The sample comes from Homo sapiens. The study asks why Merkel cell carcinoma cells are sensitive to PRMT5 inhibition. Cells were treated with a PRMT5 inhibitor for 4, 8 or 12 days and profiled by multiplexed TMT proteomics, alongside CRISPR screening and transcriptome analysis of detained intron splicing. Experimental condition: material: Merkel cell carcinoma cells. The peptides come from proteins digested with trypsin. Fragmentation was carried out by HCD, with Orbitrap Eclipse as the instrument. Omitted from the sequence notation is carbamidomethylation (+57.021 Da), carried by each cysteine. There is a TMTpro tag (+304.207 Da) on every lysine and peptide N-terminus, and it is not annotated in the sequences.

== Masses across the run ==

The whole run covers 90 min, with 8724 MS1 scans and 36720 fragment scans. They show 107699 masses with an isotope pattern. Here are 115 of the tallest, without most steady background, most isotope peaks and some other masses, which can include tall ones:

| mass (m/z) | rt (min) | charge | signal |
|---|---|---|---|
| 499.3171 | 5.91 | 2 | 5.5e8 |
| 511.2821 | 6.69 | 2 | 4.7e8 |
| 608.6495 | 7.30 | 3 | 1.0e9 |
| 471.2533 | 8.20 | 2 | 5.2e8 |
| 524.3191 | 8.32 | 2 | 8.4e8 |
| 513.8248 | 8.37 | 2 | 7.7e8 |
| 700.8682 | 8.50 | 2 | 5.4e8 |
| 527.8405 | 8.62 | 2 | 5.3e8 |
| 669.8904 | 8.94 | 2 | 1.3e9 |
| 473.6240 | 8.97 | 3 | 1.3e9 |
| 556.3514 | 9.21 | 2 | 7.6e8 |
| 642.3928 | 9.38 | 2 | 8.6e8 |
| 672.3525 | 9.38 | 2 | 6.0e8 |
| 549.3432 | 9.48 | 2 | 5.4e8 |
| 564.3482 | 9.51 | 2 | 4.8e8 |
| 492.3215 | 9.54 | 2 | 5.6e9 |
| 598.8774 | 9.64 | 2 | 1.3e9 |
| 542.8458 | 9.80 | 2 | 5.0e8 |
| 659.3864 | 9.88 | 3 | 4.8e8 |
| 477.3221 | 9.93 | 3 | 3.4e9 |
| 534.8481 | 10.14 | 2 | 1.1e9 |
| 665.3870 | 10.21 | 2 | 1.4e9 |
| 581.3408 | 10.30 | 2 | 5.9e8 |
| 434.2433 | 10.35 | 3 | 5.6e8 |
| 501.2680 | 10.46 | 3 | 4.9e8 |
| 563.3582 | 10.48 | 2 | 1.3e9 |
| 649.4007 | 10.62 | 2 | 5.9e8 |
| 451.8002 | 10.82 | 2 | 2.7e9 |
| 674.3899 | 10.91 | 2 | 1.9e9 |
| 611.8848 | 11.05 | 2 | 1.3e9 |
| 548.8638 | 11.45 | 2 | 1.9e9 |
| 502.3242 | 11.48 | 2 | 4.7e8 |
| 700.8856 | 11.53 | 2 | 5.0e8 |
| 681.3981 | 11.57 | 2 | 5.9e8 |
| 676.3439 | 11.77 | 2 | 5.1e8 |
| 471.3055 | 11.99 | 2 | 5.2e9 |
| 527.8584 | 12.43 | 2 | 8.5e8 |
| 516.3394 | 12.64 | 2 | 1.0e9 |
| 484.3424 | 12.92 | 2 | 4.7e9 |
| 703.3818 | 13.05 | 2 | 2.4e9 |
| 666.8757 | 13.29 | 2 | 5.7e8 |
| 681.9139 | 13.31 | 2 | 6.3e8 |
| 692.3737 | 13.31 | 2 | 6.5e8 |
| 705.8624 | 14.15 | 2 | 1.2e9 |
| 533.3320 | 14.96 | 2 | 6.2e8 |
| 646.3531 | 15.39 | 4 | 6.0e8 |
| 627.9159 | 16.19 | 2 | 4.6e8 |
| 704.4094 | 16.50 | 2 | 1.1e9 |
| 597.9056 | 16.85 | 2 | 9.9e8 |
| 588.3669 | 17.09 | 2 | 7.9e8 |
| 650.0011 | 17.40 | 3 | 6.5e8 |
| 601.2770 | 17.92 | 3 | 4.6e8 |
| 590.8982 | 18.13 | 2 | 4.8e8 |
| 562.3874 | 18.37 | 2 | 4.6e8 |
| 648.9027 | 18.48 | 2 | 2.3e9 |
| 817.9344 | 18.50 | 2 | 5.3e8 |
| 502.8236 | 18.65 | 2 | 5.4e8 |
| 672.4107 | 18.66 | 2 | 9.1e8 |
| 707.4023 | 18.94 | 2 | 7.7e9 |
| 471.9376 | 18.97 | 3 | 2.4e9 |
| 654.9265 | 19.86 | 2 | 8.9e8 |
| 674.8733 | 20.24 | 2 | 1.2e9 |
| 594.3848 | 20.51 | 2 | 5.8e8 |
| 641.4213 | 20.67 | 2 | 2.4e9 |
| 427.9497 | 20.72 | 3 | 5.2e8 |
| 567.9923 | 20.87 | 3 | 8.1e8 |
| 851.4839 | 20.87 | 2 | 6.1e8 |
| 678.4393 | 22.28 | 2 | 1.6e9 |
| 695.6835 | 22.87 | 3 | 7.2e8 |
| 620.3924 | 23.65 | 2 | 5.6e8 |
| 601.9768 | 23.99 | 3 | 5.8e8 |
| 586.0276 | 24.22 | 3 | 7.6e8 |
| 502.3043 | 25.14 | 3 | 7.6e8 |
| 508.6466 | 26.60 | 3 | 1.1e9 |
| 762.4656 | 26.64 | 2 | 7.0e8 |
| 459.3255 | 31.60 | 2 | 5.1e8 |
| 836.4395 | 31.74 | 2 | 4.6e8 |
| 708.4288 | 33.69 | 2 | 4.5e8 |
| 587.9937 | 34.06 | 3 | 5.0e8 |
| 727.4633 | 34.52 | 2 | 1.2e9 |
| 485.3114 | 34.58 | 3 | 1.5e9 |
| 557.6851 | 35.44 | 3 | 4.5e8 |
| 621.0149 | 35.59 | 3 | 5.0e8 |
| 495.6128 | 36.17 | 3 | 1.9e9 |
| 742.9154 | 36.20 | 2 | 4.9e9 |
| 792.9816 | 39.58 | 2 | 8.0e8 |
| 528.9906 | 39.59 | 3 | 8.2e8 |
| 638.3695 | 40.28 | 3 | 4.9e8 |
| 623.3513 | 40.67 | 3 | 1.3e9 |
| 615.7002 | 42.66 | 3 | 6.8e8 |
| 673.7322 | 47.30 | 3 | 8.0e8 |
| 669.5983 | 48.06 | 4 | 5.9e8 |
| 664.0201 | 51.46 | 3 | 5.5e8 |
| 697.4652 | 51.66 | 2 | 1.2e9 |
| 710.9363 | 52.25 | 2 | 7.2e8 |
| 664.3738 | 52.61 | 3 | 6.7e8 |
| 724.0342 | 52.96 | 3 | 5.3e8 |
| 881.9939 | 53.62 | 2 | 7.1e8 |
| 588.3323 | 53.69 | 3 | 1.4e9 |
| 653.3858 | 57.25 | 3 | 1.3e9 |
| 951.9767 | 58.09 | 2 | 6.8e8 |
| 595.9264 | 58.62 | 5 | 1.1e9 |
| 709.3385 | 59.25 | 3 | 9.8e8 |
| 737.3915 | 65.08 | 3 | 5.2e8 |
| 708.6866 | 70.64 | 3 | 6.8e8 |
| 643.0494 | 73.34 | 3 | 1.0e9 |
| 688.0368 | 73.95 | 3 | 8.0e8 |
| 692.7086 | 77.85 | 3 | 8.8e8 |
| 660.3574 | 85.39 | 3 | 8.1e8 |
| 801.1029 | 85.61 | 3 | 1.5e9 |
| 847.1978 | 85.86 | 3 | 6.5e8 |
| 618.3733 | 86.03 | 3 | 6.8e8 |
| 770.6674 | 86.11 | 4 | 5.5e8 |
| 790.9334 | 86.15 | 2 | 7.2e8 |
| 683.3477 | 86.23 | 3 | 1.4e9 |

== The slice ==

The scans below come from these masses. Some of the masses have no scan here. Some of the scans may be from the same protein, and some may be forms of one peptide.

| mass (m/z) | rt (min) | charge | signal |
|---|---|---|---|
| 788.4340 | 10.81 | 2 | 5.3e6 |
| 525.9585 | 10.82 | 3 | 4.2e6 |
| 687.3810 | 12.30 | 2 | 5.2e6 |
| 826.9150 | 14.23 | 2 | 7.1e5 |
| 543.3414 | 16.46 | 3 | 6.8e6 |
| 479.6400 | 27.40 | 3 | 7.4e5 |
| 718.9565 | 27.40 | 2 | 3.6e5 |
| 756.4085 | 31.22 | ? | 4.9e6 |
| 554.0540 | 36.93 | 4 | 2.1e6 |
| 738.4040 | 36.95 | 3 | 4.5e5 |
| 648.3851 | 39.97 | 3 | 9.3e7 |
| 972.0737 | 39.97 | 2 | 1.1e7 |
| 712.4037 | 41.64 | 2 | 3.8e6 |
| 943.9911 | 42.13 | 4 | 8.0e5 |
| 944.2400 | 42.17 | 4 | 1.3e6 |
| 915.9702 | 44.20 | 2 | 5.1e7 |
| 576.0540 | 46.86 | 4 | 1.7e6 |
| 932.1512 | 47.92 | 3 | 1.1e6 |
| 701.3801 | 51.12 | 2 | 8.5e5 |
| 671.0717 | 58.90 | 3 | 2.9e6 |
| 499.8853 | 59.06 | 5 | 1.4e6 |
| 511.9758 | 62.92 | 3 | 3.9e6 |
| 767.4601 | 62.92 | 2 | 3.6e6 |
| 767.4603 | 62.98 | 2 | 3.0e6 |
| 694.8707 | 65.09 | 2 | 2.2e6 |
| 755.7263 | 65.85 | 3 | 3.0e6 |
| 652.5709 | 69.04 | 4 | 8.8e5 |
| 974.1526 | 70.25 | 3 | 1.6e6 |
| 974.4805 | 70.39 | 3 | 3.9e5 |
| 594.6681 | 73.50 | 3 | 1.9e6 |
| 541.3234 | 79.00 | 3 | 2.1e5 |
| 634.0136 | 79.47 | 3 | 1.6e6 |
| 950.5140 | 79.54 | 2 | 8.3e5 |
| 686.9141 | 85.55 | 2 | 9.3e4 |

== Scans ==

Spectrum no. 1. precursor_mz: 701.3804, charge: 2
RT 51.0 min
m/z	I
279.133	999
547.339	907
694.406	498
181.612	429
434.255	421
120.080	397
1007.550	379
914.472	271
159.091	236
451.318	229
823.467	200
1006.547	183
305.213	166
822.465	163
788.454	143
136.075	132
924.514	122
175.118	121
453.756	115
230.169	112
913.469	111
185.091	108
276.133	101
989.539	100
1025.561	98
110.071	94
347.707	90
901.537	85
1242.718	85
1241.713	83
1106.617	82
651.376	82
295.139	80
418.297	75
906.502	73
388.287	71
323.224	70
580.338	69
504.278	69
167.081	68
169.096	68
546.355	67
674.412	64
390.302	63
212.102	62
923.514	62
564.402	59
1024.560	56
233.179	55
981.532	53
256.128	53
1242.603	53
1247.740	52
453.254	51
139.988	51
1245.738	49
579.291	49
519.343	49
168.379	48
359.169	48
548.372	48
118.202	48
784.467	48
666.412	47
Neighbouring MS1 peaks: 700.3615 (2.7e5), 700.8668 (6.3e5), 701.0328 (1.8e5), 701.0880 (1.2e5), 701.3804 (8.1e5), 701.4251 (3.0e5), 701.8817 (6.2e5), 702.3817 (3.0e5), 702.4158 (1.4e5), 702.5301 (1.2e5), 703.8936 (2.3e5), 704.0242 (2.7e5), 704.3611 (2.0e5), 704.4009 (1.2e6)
Ions assigned:
120.08 → imm(F)
136.08 → imm(Y)
276.13 → int. FQ
279.13 → y2
305.21 → whole tag
434.26 → b1
519.34 → a2
547.34 → b2
666.41 → a3
694.41 → b3
822.47 → b4
923.51 → b5
1006.55 → b6-H2O
1024.56 → b6
Candidate: EIFQTTVPY
Estimated confidence: 0.99
From: Transformation/transcription domain-associated protein (TRRAP, Q9Y4A5)

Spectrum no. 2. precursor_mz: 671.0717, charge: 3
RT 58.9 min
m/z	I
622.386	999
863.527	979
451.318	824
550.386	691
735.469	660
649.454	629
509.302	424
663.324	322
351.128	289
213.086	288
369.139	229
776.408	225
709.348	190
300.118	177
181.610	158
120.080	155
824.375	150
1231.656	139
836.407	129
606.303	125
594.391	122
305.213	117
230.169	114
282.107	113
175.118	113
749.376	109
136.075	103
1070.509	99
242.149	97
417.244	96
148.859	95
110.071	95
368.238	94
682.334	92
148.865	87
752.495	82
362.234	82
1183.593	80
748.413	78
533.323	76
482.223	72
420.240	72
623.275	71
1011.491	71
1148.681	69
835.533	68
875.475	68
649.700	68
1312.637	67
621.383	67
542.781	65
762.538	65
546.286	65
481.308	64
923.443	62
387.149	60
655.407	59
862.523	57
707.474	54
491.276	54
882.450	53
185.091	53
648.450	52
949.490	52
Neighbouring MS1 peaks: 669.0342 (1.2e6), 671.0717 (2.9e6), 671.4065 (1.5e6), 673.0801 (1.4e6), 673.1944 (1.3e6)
Ions assigned:
120.08 → imm(F)
185.09 → int. PD-CO
213.09 → int. PD
242.15 → int. IQ
282.11 → int. PDS-H2O
300.12 → int. PDS
305.21 → whole tag
362.23 → b1
387.15 → int. PDSS
451.32 → y1
481.31 → a2
509.30 → b2
550.39 → y2
594.39 → a3
622.39 → b3
649.45 → y3
707.47 → a4
735.47 → b4
762.54 → y4
835.53 → a5
863.53 → b5
1148.68 → y8
1231.66 → b9-H2O
Candidate: GFIIQPDSSIVVK
Estimated confidence: 0.99
From: Ras-responsive element-binding protein 1 (RREB1, Q92766)

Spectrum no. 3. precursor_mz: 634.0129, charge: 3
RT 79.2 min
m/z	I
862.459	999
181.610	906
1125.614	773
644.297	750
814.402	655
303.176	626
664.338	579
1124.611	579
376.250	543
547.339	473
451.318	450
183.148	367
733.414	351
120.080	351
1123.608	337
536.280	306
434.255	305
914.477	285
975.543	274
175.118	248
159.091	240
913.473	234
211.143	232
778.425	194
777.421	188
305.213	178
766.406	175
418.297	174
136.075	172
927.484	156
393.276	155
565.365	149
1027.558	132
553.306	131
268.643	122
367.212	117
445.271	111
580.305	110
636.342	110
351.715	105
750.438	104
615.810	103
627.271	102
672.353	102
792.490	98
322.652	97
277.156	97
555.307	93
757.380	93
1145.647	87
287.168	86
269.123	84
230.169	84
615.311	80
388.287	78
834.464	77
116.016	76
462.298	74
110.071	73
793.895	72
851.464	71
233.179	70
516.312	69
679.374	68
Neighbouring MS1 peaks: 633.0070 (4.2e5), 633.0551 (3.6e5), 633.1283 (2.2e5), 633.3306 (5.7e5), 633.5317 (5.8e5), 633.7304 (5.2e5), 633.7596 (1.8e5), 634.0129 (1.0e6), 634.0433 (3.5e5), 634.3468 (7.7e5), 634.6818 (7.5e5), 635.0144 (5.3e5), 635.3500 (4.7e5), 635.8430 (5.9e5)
Ions assigned:
120.08 → imm(F)
136.08 → imm(Y)
175.12 → y1
305.21 → whole tag
376.25 → b1
516.31 → y4
536.28 → b2
553.31 → y9-H2O++
636.34 → a3
664.34 → b3
679.37 → y5
766.41 → y6
777.42 → b4
913.47 → y7
1123.61 → y9
Candidate: ACQLPLFSYIVER
Estimated confidence: 0.99
From: Transformation/transcription domain-associated protein (TRRAP, Q9Y4A5)
Probable second peptide in the scan: EIWELIGIPEDQR (3+), giving y2 303.18, b2 547.34, y5 644.30, b3 733.41, y6 757.38, y7 814.40, b4 862.46, y8 927.48, b5 975.54, b7 1145.65

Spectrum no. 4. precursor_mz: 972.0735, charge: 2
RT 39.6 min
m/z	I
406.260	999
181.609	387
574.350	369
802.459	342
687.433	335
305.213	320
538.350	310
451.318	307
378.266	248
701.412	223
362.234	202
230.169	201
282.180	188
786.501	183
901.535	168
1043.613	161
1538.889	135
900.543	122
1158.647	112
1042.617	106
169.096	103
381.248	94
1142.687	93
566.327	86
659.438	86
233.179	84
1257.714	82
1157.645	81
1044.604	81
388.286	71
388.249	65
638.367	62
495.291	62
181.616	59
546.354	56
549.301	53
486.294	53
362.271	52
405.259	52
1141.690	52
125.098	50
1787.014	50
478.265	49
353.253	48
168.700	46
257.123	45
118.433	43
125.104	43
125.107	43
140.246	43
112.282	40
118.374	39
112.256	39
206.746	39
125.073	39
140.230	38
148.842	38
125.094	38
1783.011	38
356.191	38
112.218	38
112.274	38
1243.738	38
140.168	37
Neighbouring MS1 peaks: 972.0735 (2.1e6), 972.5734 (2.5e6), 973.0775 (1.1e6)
Ions assigned:
169.10 → int. PA
257.12 → int. NAA
282.18 → int. PAL
305.21 → whole tag
356.19 → int. VNAA
378.27 → a1
381.25 → int. PALV
406.26 → b1
451.32 → y1
495.29 → int. PALVN
538.35 → y2
546.35 → a3
566.33 → int. PALVNA
574.35 → b3
659.44 → a4
687.43 → b4
701.41 → y3
786.50 → b5
802.46 → y4
900.54 → b6
901.54 → y5
1042.62 → b8
1141.69 → b9
1157.65 → y8
1158.65 → y8 13C
Candidate: TPALVNAAVTYSK
Estimated confidence: 0.99
From: ATP synthase F(0) complex subunit g, mitochondrial (ATP5MG, O75964)

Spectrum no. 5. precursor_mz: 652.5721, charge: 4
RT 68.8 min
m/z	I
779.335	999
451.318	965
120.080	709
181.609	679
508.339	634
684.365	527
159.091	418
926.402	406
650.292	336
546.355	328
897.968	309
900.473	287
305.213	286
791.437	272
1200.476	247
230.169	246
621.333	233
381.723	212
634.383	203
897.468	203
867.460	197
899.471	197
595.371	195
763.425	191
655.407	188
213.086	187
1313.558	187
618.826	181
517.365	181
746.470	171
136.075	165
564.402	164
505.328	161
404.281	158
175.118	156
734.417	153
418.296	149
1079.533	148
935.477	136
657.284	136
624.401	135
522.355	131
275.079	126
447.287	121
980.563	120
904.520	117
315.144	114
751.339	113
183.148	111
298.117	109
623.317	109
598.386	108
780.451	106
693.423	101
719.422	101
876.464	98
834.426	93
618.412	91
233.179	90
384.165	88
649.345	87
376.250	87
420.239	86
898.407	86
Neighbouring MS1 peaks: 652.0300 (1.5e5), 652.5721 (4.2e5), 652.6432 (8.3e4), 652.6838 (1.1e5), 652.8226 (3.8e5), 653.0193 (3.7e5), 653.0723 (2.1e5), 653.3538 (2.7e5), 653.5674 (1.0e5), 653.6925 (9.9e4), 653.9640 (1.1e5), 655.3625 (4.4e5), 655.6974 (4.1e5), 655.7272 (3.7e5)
Ions assigned:
120.08 → imm(F)
159.09 → imm(W)
275.08 → int. CN
305.21 → whole tag
315.14 → int. WQ
381.72 → y5-H2O++
420.24 → b1
451.32 → y1
508.34 → y2
595.37 → y3
634.38 → y4-H2O
650.29 → b3
751.34 → a4
763.43 → y5-NH3
779.34 → b4
780.45 → y5
898.41 → a5
926.40 → b5
980.56 → y7
1200.48 → b7
1313.56 → b8
Candidate: DDDEFCNIWQSLQGSGK
Estimated confidence: 0.99
From: 5'-3' exoribonuclease 1 (XRN1, Q8IZH2)

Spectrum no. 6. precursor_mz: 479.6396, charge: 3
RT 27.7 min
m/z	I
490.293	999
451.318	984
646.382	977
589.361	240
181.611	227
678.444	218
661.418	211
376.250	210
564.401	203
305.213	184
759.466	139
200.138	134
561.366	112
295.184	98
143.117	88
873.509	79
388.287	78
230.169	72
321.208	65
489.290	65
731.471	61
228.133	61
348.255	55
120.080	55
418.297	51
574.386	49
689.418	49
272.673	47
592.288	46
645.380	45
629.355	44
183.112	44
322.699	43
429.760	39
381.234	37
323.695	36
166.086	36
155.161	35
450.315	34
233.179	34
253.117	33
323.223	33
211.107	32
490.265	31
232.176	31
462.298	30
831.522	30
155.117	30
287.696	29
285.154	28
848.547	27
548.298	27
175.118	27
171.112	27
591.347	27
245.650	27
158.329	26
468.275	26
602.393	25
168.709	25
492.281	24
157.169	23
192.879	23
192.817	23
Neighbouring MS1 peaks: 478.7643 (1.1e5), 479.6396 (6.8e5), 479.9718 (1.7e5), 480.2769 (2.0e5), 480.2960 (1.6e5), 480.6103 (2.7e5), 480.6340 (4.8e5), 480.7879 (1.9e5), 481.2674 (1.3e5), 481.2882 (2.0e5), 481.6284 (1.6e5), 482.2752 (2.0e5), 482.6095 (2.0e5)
Ions assigned:
143.12 → int. GL-CO
171.11 → int. GL
200.14 → int. LN-CO
228.13 → int. LN
285.15 → int. GLN
305.21 → whole tag
348.26 → a1
376.25 → b1
451.32 → y1
462.30 → a2
490.29 → b2
561.37 → a3
564.40 → y2
589.36 → b3
629.36 → b4-NH3
646.38 → b4
661.42 → y3-NH3
678.44 → y3
731.47 → a5
759.47 → b5
831.52 → y5-NH3
848.55 → y5
873.51 → b6
Candidate: ANVGLNLK
Estimated confidence: 0.99
From: 5'-3' exoribonuclease 1 (XRN1, Q8IZH2)

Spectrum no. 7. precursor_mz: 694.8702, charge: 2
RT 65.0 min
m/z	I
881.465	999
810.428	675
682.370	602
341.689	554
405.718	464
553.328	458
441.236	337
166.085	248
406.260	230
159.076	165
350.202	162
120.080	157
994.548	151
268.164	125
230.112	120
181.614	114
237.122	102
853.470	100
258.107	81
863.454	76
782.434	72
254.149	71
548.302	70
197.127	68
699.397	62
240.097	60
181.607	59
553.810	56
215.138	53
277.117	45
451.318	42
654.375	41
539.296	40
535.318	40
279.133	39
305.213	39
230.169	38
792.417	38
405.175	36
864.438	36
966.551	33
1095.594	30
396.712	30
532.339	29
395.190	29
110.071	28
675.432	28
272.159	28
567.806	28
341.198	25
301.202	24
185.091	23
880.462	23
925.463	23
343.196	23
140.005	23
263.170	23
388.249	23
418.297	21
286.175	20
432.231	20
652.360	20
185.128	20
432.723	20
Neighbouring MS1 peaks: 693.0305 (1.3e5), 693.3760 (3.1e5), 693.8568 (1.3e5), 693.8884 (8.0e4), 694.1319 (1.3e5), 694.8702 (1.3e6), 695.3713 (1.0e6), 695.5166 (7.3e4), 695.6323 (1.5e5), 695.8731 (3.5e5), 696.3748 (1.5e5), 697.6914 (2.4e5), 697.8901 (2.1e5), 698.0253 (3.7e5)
Ions assigned:
120.08 → imm(F)
159.08 → int. TG
166.09 → y1
185.13 → int. AL
197.13 → int. LT-H2O
215.14 → int. LT
230.11 → int. TGA
237.12 → y2
240.10 → int. EQ-H2O
254.15 → int. LTG-H2O
258.11 → int. EQ
268.16 → int. ALT-H2O
272.16 → int. LTG
277.12 → int. FE
286.18 → int. ALT
305.21 → whole tag
343.20 → int. ALTG
395.19 → y4
405.18 → int. FEQ
406.26 → b1
535.32 → b2-H2O
553.33 → b2
654.38 → a3
682.37 → b3
782.43 → a4
792.42 → b4-H2O
810.43 → b4
853.47 → a5
863.45 → b5-H2O
864.44 → b5-NH3
881.47 → b5
966.55 → a6
994.55 → b6
1095.59 → b7
Candidate: TFEQALTGAF
Estimated confidence: 0.99
From: Transformation/transcription domain-associated protein (TRRAP, Q9Y4A5)

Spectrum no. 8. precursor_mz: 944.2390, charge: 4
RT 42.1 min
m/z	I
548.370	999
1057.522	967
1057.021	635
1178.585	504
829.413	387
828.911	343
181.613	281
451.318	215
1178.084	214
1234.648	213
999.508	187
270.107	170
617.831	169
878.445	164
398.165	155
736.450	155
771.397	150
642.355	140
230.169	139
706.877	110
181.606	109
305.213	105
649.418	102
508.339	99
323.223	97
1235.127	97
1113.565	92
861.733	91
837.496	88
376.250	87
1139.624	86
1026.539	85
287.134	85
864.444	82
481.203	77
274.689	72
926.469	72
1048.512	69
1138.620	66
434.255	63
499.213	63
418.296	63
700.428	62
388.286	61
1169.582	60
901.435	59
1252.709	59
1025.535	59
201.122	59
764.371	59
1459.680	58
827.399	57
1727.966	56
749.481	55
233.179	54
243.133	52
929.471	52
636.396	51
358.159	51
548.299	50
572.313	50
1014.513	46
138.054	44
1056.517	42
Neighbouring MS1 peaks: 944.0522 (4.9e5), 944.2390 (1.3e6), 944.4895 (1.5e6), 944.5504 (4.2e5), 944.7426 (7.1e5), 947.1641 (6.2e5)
Ions assigned:
243.13 → int. EI
270.11 → int. PGD
274.69 → y2++
305.21 → whole tag
358.16 → int. EID
398.17 → int. PGDQ
434.26 → b1
451.32 → y1
499.21 → int. PGDQT
548.30 → b2
548.37 → y2
617.83 → y9++
642.36 → b6++
649.42 → y3
706.88 → b7++
736.45 → y4
764.37 → b4
771.40 → b8++
828.91 → b9++
829.41 → b9++ 13C
837.50 → y5
878.45 → b10++
999.51 → b12++
1048.51 → b13-NH3++
1057.02 → b13++
1057.52 → b13++ 13C
1113.57 → b14++
1178.08 → b15++
1178.59 → b15++ 13C
1234.65 → y9
Candidate: ENSESKEEDVEIDIELAPGDQTSTPK with an M+1 precursor
Estimated confidence: 0.99
From: Transformation/transcription domain-associated protein (TRRAP, Q9Y4A5)

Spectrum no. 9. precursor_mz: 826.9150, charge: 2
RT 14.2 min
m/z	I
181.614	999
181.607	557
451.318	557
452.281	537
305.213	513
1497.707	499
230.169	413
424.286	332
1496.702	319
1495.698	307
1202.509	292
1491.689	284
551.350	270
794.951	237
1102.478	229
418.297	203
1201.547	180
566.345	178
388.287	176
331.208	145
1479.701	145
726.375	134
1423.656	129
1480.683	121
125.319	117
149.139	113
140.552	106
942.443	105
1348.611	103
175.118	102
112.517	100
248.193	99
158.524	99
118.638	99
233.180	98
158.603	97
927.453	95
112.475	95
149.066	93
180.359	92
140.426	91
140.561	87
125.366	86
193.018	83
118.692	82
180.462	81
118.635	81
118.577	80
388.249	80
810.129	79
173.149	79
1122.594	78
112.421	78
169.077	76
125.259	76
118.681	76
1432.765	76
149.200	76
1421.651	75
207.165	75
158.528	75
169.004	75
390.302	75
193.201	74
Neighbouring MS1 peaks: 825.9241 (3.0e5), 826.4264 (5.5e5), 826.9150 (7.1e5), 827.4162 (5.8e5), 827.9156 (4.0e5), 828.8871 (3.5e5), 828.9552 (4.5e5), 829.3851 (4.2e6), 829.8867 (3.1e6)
Ions assigned:
305.21 → whole tag
424.29 → a1
451.32 → y1
452.28 → b1
551.35 → b2
566.35 → y2
726.38 → y3
927.45 → b5
942.44 → y5
1102.48 → y6
1201.55 → y7
1202.51 → b7
Candidate: FVCDTCDK
Estimated confidence: 0.99
From: Ras-responsive element-binding protein 1 (RREB1, Q92766)

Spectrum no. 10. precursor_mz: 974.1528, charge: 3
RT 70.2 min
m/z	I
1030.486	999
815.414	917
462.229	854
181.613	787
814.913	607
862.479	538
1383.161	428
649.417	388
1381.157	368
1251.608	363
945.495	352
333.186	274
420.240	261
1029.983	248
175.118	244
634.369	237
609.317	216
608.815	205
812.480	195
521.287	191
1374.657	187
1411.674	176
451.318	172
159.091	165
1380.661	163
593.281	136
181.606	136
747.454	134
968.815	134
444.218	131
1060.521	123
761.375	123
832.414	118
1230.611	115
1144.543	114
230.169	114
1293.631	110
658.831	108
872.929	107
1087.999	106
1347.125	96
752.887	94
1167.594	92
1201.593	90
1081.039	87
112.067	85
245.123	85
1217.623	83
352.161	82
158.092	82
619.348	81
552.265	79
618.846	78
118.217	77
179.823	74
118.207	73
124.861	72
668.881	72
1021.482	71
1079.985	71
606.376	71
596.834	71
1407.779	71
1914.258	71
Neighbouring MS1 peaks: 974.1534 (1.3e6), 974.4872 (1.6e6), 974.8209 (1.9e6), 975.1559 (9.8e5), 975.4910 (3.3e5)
Ions assigned:
158.09 → y1-NH3
159.09 → imm(W)
175.12 → y1
245.12 → y2-NH3
333.19 → y3
420.24 → b1
444.22 → y4-H2O
462.23 → y4
521.29 → b2
606.38 → a3
608.82 → y11++
609.32 → y11++ 13C
634.37 → b3
747.45 → b4
761.38 → y7
814.91 → y15++
815.41 → y15++ 13C
832.41 → y8
862.48 → b5
945.50 → y9
1029.98 → y18++
1060.52 → y10
1411.67 → y13-NH3
Candidate: DTILDWEDSLPDRDLALADEASR
Estimated confidence: 0.99
From: NAD-dependent protein deacylase sirtuin-6 (SIRT6, Q8N6T7)

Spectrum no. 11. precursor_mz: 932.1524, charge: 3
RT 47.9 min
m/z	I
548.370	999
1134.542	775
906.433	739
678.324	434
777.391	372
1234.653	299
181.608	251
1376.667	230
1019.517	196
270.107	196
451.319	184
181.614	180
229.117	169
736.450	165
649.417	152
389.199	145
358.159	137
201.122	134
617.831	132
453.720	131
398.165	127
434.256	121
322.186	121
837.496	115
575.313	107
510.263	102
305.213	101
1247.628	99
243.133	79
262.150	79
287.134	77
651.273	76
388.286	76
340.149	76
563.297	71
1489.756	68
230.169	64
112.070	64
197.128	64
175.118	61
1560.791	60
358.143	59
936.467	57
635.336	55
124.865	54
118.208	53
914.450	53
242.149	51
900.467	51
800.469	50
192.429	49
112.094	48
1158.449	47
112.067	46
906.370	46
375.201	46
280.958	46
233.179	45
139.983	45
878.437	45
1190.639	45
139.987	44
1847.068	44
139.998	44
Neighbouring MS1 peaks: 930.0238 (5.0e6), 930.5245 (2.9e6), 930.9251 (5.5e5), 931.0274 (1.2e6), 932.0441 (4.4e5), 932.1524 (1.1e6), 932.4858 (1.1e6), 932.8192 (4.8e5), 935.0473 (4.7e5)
Ions assigned:
201.12 → int. VE-CO
229.12 → int. VE
243.13 → int. EI
270.11 → int. PGD
305.21 → whole tag
340.15 → int. EID-H2O
358.16 → int. EID
398.17 → int. PGDQ
434.26 → b1
451.32 → y1
548.37 → y2
563.30 → b2
617.83 → y9++
649.42 → y3
678.32 → b3
736.45 → y4
777.39 → b4
837.50 → y5
878.44 → a5
906.43 → b5
1019.52 → b6
1134.54 → b7
1234.65 → y9
1247.63 → b8
1376.67 → b9
1489.76 → b10
1560.79 → b11
Candidate: EEDVEIDIELAPGDQTSTPK
Estimated confidence: 0.99
From: Transformation/transcription domain-associated protein (TRRAP, Q9Y4A5)

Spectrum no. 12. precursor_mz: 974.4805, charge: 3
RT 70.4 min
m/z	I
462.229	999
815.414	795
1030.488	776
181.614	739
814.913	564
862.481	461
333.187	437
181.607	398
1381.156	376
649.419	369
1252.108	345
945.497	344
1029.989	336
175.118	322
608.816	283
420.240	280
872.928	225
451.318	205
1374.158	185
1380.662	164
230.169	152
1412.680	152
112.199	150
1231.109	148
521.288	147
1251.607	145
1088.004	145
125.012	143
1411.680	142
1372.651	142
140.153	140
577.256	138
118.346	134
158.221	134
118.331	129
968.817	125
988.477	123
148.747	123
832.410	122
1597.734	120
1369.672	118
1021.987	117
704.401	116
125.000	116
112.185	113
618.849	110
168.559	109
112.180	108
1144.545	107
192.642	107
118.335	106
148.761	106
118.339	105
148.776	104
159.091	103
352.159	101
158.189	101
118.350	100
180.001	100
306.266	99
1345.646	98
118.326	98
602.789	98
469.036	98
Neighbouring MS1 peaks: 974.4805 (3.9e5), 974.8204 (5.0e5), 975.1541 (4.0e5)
Ions assigned: -
Candidate: no reliable match

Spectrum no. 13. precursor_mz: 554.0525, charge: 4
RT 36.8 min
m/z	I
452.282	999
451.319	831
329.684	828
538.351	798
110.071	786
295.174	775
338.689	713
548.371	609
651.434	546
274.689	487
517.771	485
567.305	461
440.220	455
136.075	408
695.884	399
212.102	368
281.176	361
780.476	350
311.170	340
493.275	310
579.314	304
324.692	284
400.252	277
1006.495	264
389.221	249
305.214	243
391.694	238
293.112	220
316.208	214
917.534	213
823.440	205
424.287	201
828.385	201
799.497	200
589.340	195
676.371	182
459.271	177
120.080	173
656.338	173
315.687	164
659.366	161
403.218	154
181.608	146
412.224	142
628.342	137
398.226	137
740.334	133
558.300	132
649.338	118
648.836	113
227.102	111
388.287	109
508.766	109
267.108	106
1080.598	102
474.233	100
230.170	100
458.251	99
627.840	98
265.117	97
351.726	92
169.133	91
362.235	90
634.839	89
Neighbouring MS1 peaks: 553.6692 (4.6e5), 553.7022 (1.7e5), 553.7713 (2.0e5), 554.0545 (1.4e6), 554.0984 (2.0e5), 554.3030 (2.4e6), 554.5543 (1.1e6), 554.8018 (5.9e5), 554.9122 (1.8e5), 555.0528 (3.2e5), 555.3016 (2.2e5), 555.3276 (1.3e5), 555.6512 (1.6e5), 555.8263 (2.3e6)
Ions assigned:
110.07 → imm(H)
120.08 → imm(F)
136.08 → imm(Y)
212.10 → int. PN
267.11 → int. HE
295.17 → b2++
305.21 → whole tag
311.17 → int. PNV
329.68 → b3-H2O++
338.69 → b3++
403.22 → b4-H2O++
412.22 → b4++
424.29 → a1
451.32 → y1
452.28 → b1
459.27 → y5++
474.23 → int. PNVY
508.77 → b6-H2O++
517.77 → b6++
538.35 → y2
558.30 → b7-H2O++
567.31 → b7++
589.34 → b2
648.84 → b8++
649.34 → b8++ 13C
651.43 → y3
676.37 → b3
695.88 → y9++
740.33 → int. PNVYHE
780.48 → y4
823.44 → b4
917.53 → y5
1080.60 → y6
Candidate: FHSFPNVYHELSK
Estimated confidence: 0.99
From: Lysophospholipase-like protein 1 (LYPLAL1, Q5VWZ2)

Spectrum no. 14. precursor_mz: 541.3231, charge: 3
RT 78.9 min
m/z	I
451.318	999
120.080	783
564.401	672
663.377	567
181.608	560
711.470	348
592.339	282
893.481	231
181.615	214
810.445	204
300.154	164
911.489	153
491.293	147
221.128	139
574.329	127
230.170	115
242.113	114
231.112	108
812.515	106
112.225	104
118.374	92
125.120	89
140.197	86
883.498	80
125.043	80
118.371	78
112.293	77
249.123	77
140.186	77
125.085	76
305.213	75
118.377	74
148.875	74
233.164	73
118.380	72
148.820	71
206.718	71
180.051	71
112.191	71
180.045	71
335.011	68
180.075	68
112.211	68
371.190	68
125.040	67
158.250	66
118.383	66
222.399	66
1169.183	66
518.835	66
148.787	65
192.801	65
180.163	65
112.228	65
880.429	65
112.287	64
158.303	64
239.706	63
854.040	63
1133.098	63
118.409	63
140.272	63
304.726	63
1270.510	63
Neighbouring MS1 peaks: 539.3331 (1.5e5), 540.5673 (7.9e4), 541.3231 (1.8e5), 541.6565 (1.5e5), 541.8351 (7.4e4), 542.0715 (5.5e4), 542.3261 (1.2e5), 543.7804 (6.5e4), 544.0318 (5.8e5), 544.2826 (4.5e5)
Ions assigned:
120.08 → imm(F)
221.13 → int. FT-CO
231.11 → int. FT-H2O
249.12 → int. FT
305.21 → whole tag
451.32 → y1
491.29 → b1
564.40 → y2
574.33 → b2-H2O
592.34 → b2
663.38 → b3
711.47 → y3
810.45 → b4
812.52 → y4
883.50 → a5
893.48 → b5-H2O
911.49 → b5
Candidate: WTAFTFLK
Estimated confidence: 0.99
From: Mediator of RNA polymerase II transcription subunit 24 (MED24, O75448)

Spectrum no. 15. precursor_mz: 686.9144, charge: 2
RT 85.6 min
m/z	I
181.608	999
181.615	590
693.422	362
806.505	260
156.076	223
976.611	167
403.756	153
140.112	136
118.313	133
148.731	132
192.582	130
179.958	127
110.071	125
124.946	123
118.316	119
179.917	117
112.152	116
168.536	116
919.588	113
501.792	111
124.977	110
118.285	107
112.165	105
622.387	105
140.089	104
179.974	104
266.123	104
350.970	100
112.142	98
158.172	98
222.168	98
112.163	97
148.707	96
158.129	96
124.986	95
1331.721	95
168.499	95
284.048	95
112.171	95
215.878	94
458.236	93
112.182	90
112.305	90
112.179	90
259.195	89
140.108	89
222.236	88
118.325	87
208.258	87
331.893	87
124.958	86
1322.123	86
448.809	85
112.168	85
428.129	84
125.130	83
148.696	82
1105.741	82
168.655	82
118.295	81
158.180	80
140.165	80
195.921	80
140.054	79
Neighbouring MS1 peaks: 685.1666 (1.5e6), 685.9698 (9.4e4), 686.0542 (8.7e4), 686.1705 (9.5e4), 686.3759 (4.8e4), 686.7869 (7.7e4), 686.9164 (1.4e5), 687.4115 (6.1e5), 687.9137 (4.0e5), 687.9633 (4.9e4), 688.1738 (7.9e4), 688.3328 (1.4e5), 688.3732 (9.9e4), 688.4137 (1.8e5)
Ions assigned:
110.07 → imm(H)
156.08 → y1
266.12 → y2-H2O
622.39 → b3
693.42 → b4
806.51 → b5
919.59 → b6
976.61 → b7
Candidate: GFLALLGLQH
Estimated confidence: 0.99
From: Ras-responsive element-binding protein 1 (RREB1, Q92766)

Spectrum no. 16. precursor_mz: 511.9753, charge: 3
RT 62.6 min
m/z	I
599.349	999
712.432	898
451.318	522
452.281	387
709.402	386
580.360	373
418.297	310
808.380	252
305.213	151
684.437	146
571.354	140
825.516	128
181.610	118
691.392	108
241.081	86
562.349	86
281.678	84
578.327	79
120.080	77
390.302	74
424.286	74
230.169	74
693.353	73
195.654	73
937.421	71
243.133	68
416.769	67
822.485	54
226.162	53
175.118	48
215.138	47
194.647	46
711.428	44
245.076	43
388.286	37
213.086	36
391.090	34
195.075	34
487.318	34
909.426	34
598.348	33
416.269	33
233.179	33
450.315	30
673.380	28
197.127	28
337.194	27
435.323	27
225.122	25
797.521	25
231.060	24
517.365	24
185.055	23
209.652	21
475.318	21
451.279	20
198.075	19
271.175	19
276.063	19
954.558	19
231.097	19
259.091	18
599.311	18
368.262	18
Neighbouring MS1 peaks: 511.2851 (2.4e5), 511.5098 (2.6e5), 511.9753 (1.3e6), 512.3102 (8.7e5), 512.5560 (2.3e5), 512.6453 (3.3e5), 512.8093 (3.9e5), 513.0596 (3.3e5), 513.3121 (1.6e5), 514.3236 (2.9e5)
Ions assigned:
120.08 → imm(F)
215.14 → int. IE-CO
225.12 → int. IE-H2O
226.16 → y1++
231.10 → int. EE-CO
241.08 → int. EE-H2O
243.13 → int. IE
259.09 → int. EE
281.68 → y2-H2O++
305.21 → whole tag
424.29 → a1
451.32 → y1
452.28 → b1
562.35 → y2-H2O
571.35 → a2
580.36 → y2
599.35 → b2
684.44 → a3
691.39 → y3-H2O
709.40 → y3
712.43 → b3
797.52 → a4
822.49 → y4
825.52 → b4
954.56 → b5
Candidate: FFLIEEK
Estimated confidence: 0.98
From: Transformation/transcription domain-associated protein (TRRAP, Q9Y4A5)

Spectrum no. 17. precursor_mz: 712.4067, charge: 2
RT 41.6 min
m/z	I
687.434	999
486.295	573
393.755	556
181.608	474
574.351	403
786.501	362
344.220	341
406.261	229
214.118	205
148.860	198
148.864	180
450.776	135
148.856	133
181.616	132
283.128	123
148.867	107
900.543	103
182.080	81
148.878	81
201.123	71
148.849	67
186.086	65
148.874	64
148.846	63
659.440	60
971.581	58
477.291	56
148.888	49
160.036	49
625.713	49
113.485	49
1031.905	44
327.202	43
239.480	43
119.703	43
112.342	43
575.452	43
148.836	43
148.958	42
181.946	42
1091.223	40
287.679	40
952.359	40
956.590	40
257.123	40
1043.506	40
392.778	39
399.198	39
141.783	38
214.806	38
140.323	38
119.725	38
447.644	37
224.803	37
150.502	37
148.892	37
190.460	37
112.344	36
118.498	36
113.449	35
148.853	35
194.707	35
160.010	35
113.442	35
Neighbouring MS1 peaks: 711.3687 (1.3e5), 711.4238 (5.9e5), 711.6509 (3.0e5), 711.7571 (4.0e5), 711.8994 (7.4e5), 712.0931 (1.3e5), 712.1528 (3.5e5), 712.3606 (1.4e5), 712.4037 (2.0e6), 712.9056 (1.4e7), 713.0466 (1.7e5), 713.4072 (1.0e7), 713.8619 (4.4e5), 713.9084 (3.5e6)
Relative to scan 4, the neutral mass is about 519.33 Da lighter. Recurring here: scan 4's b1, b3, b4, b5 and b6. Shifted by that mass: that scan's y3 to 182.08 (y1 here), y4 to 283.13 (y2 here).
Ions assigned:
182.08 → y1
257.12 → int. NAA
283.13 → y2
327.20 → int. LVN
406.26 → b1
574.35 → b3
659.44 → a4
687.43 → b4
786.50 → b5
900.54 → b6
971.58 → b7
Candidate: TPALVNAAVTY
Estimated confidence: 0.99
From: ATP synthase F(0) complex subunit g, mitochondrial (ATP5MG, O75964) (or a close relative)

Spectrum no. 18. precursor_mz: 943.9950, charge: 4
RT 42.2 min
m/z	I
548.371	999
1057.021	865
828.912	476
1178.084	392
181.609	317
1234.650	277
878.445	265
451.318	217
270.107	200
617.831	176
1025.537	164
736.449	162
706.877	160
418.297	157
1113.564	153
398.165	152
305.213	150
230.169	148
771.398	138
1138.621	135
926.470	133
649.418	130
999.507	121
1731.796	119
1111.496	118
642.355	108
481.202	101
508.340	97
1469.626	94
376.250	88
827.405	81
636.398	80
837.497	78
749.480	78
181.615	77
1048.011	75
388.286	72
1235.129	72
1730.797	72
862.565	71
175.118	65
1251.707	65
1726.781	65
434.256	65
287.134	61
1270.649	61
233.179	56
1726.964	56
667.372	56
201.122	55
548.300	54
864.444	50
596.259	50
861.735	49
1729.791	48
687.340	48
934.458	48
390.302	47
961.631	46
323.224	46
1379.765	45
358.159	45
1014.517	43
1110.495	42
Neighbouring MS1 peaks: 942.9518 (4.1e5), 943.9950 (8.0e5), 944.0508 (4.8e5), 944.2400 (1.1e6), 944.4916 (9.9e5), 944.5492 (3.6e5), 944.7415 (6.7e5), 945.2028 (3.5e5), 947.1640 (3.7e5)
Against scan 11, this peptide measures about 978.52 Da heavier. Recurring here: that scan's b1, y1, y2, y3, y4, y5, y9 and y9++.
Ions assigned:
270.11 → int. PGD
305.21 → whole tag
358.16 → int. EID
398.17 → int. PGDQ
434.26 → b1
451.32 → y1
548.30 → b2
548.37 → y2
617.83 → y9++
642.36 → b6++
649.42 → y3
706.88 → b7++
736.45 → y4
771.40 → b8++
828.91 → b9++
837.50 → y5
878.45 → b10++
934.46 → b11-NH3++
999.51 → b12++
1048.01 → b13-H2O++
1057.02 → b13++
1113.56 → b14++
1178.08 → b15++
1234.65 → y9
Candidate: ENSESKEEDVEIDIELAPGDQTSTPK
Estimated confidence: 0.90
From: Transformation/transcription domain-associated protein (TRRAP, Q9Y4A5)
Probable second peptide in the scan: AYQCVVLLQGK (2+), giving y2 508.34, y3 636.40, b3 667.37, y4 749.48, b4 827.41, y5 862.57, b5 926.47, y6 961.63, b6 1025.54, b7 1138.62, b8 1251.71, b9 1379.77

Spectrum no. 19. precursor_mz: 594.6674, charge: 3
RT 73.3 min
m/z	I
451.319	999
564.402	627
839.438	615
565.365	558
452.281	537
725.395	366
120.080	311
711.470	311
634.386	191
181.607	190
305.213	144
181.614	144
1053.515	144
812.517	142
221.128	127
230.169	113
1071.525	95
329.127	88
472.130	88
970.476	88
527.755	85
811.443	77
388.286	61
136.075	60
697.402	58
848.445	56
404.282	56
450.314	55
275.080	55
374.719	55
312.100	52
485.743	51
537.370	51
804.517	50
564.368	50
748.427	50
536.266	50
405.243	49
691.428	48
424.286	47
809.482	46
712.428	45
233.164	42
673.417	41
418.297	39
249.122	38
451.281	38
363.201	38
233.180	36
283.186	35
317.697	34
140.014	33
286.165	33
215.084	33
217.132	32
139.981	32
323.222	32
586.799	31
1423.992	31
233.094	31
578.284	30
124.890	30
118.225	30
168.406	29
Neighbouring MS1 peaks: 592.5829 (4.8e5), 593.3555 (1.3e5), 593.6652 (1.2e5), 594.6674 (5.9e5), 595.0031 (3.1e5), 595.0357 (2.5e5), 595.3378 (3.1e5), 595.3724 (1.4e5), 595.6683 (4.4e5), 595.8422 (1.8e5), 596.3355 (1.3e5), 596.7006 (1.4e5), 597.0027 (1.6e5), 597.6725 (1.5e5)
Ions assigned:
120.08 → imm(F)
215.08 → int. MT-H2O
221.13 → int. TF-CO
233.09 → int. MT
249.12 → int. TF
275.08 → int. CN
305.21 → whole tag
424.29 → a1
451.32 → y1
452.28 → b1
537.37 → a2
564.40 → y2
565.37 → b2
697.40 → a3
711.47 → y3
725.40 → b3
811.44 → a4
812.52 → y4
839.44 → b4
970.48 → b5
1053.52 → b6-H2O
1071.53 → b6
Candidate: FLCNMTFLK
Estimated confidence: 0.99
From: Transformation/transcription domain-associated protein (TRRAP, Q9Y4A5)

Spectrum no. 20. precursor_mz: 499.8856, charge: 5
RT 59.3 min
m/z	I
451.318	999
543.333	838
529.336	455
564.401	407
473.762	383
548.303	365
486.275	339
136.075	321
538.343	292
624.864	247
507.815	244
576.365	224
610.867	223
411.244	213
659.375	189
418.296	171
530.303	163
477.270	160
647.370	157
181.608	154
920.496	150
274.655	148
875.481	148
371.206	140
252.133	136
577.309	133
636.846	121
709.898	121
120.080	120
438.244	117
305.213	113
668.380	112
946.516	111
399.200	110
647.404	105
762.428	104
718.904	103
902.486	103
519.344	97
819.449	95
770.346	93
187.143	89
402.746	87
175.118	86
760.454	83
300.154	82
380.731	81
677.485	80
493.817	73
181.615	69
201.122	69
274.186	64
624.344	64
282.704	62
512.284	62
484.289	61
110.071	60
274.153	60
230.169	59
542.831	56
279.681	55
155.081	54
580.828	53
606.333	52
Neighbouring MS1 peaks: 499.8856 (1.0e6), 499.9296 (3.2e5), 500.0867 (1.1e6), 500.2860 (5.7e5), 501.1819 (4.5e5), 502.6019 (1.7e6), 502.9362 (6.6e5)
Ions assigned:
110.07 → imm(H)
136.08 → imm(Y)
175.12 → y1
274.19 → y2
274.66 → y4++
300.15 → int. LAD
305.21 → whole tag
380.73 → y6++
402.75 → b4++
411.24 → y3
438.24 → y7++
473.76 → y8++
507.82 → b6++
530.30 → y9++
543.33 → b7++
548.30 → y4
580.83 → y10++
624.34 → y11++
624.86 → b8++
647.37 → y5
659.38 → b9-H2O++
668.38 → b9++
709.90 → b10-H2O++
718.90 → b10++
760.45 → y6
875.48 → y7
946.52 → y8
Candidate: ETLRPLAYSTLADLVHHVR
Estimated confidence: 0.99
From: Transformation/transcription domain-associated protein (TRRAP, Q9Y4A5)

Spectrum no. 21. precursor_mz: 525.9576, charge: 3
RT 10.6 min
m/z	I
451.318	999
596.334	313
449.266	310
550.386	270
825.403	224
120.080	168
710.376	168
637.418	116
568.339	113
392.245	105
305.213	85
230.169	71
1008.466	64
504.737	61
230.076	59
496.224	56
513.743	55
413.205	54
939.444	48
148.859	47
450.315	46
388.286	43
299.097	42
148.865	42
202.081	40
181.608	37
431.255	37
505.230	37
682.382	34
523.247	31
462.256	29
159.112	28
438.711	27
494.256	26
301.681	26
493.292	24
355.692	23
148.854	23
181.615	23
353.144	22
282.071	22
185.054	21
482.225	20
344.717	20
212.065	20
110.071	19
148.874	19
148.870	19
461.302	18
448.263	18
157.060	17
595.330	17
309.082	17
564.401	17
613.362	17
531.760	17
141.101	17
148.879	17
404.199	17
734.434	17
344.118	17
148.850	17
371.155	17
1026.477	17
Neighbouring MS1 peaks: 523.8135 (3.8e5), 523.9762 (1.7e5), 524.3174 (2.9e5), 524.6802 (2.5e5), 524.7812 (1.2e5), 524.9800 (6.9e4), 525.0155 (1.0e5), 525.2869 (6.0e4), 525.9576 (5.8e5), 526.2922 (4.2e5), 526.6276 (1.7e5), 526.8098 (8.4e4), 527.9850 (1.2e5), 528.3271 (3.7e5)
Ions assigned:
120.08 → imm(F)
202.08 → int. NS
230.08 → int. ND
305.21 → whole tag
344.12 → int. NDN
392.25 → b1
431.26 → b2-H2O
449.27 → b2
451.32 → y1
550.39 → y2
568.34 → a3
596.33 → b3
637.42 → y3
682.38 → a4
710.38 → b4
734.43 → y4-NH3
825.40 → b5
939.44 → b6
1008.47 → b7-H2O
1026.48 → b7
Candidate: SGFNDNSVK
Estimated confidence: 0.99
From: 5'-3' exoribonuclease 1 (XRN1, Q8IZH2)

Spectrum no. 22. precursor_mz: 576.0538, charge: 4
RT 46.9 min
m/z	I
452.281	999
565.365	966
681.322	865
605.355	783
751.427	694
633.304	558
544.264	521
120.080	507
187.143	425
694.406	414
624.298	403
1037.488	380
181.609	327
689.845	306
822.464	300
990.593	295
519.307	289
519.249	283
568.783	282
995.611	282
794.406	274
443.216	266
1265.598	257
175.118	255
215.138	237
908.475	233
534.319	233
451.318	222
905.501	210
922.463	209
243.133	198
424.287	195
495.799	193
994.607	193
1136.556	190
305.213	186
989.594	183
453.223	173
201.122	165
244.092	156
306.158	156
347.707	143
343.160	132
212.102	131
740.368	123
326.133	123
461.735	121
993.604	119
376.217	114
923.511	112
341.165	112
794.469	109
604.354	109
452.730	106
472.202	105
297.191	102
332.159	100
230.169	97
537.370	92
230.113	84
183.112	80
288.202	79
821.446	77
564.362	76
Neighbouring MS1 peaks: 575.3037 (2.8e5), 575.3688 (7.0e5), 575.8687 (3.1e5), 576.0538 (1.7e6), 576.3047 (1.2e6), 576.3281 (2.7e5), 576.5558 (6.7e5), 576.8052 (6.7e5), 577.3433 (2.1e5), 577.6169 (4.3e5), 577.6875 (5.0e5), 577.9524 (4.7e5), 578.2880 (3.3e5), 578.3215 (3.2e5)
Ions assigned:
120.08 → imm(F)
175.12 → y1
187.14 → int. TI-CO
212.10 → int. GAT-H2O
215.14 → int. TI
230.11 → int. GAT
243.13 → int. LE
244.09 → int. DQ
305.21 → whole tag
306.16 → y2
332.16 → y5-H2O++
341.17 → y5++
343.16 → int. VDQ
424.29 → a1
443.22 → y3
452.28 → b1
452.73 → y7-H2O++
453.22 → y7-NH3++
461.74 → y7++
472.20 → int. EVDQ
519.25 → y8++
537.37 → a2
544.26 → y4
565.37 → b2
568.78 → y9++
624.30 → y10-H2O++
633.30 → y10++
681.32 → y5
689.85 → y11++
694.41 → b3
740.37 → y12++
751.43 → b4
794.41 → y6
794.47 → a5
822.46 → b5
905.50 → b6-H2O
922.46 → y7
923.51 → b6
1037.49 → y8
1136.56 → y9
1265.60 → y10
Candidate: FLEGATIEVDQIHTHMR
Estimated confidence: 0.99
From: Transformation/transcription domain-associated protein (TRRAP, Q9Y4A5)

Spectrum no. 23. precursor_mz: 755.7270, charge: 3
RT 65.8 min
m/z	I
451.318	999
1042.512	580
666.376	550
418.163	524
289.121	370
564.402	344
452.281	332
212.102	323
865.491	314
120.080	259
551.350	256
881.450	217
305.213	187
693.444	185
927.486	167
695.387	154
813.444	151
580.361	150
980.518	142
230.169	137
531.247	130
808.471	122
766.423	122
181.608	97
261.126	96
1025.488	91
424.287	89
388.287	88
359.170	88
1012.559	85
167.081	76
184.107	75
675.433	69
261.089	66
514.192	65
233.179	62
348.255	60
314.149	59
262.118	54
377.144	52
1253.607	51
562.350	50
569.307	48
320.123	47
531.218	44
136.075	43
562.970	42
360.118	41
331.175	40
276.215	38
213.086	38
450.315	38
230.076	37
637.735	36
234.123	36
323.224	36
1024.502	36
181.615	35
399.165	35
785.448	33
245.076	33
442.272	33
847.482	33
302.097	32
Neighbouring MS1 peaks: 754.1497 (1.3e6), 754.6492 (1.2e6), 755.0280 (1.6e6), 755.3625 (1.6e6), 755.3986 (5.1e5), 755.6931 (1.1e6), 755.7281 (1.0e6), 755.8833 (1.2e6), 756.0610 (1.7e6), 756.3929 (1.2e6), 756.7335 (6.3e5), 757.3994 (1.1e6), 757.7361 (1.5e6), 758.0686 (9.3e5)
Ions assigned:
120.08 → imm(F)
184.11 → int. PN-CO
212.10 → int. PN
213.09 → int. DP
230.08 → int. ND
234.12 → int. FN-CO
245.08 → int. DE
262.12 → int. FN
302.10 → int. GDE
305.21 → whole tag
320.12 → int. FGD
359.17 → int. PNF
377.14 → int. DFN
424.29 → a1
451.32 → y1
452.28 → b1
531.22 → int. PNFGD
551.35 → b2
564.40 → y2
666.38 → b3
675.43 → y3-H2O
693.44 → y3
785.45 → a4
808.47 → y4
813.44 → b4
847.48 → y5-H2O
865.49 → y5
927.49 → b5
1012.56 → y6
1024.50 → b6-H2O
1025.49 → b6-NH3
1042.51 → b6
1253.61 → b8
Candidate: FVDFNDPNFGDELK
Estimated confidence: 0.99
From: Transformation/transcription domain-associated protein (TRRAP, Q9Y4A5)

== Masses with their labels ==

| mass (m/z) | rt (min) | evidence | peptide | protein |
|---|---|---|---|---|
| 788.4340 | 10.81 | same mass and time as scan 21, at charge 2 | SGFNDNSVK | XRN1 |
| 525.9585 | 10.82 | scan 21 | SGFNDNSVK | XRN1 |
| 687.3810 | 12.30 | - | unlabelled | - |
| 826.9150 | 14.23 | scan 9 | FVCDTCDK | RREB1 |
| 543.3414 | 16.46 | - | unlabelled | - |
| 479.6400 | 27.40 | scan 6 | ANVGLNLK | XRN1 |
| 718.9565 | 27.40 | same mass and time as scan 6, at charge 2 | ANVGLNLK | XRN1 |
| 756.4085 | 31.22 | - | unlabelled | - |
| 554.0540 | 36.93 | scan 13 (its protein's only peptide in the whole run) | FHSFPNVYHELSK | LYPLAL1 (rests on one peptide) |
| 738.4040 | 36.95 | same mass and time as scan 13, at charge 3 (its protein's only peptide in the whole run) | FHSFPNVYHELSK | LYPLAL1 (rests on one peptide) |
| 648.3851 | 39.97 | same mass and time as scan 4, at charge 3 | TPALVNAAVTYSK | ATP5MG |
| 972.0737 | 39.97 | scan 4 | TPALVNAAVTYSK | ATP5MG |
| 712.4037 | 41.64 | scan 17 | TPALVNAAVTY | ATP5MG (or a close relative) |
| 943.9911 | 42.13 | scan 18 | ENSESKEEDVEIDIELAPGDQTSTPK | TRRAP |
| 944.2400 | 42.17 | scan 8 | ENSESKEEDVEIDIELAPGDQTSTPK with an M+1 precursor | TRRAP |
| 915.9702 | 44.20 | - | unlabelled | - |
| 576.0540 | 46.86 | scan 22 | FLEGATIEVDQIHTHMR | TRRAP |
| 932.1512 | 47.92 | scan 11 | EEDVEIDIELAPGDQTSTPK | TRRAP |
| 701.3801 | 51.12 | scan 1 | EIFQTTVPY | TRRAP |
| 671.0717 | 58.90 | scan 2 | GFIIQPDSSIVVK | RREB1 |
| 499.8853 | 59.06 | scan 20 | ETLRPLAYSTLADLVHHVR | TRRAP |
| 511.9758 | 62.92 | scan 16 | FFLIEEK | TRRAP |
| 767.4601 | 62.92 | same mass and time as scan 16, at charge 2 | FFLIEEK | TRRAP |
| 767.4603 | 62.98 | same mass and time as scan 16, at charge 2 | FFLIEEK | TRRAP |
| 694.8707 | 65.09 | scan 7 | TFEQALTGAF | TRRAP |
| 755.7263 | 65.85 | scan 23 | FVDFNDPNFGDELK | TRRAP |
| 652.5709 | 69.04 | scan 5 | DDDEFCNIWQSLQGSGK | XRN1 |
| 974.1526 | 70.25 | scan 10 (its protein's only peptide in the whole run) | DTILDWEDSLPDRDLALADEASR | SIRT6 (rests on one peptide) |
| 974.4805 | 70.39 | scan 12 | unlabelled | - |
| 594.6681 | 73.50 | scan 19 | FLCNMTFLK | TRRAP |
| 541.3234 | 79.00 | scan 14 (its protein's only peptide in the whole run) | WTAFTFLK | MED24 (rests on one peptide) |
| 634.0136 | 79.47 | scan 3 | ACQLPLFSYIVER | TRRAP |
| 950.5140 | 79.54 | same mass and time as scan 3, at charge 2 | ACQLPLFSYIVER | TRRAP |
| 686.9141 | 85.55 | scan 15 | GFLALLGLQH | RREB1 |

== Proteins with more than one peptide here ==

- Scans 1, 3, 7, 8, 11, 16, 18, 19, 20, 22 and 23: 10 peptides of Transformation/transcription domain-associated protein (TRRAP, Q9Y4A5). These scans cover residues 369-387, 649-657, 1017-1026, 1132-1144, 1412-1428, 1725-1733, 1756-1769, 2550-2575 and 3458-3464 of its 3859 residues.
- Scans 2, 9 and 15: 3 peptides of Ras-responsive element-binding protein 1 (RREB1, Q92766). These scans cover residues 316-323, 362-371 and 445-457 of its 1687 residues.
- Scans 4 and 17: 2 peptides of ATP synthase F(0) complex subunit g, mitochondrial (ATP5MG, O75964). These scans cover residues 12-24 of its 103 residues. 1 of the peptides could also come from a close relative.
- Scans 5, 6 and 21: 3 peptides of 5'-3' exoribonuclease 1 (XRN1, Q8IZH2). These scans cover residues 951-958, 1229-1245 and 1273-1281 of its 1706 residues.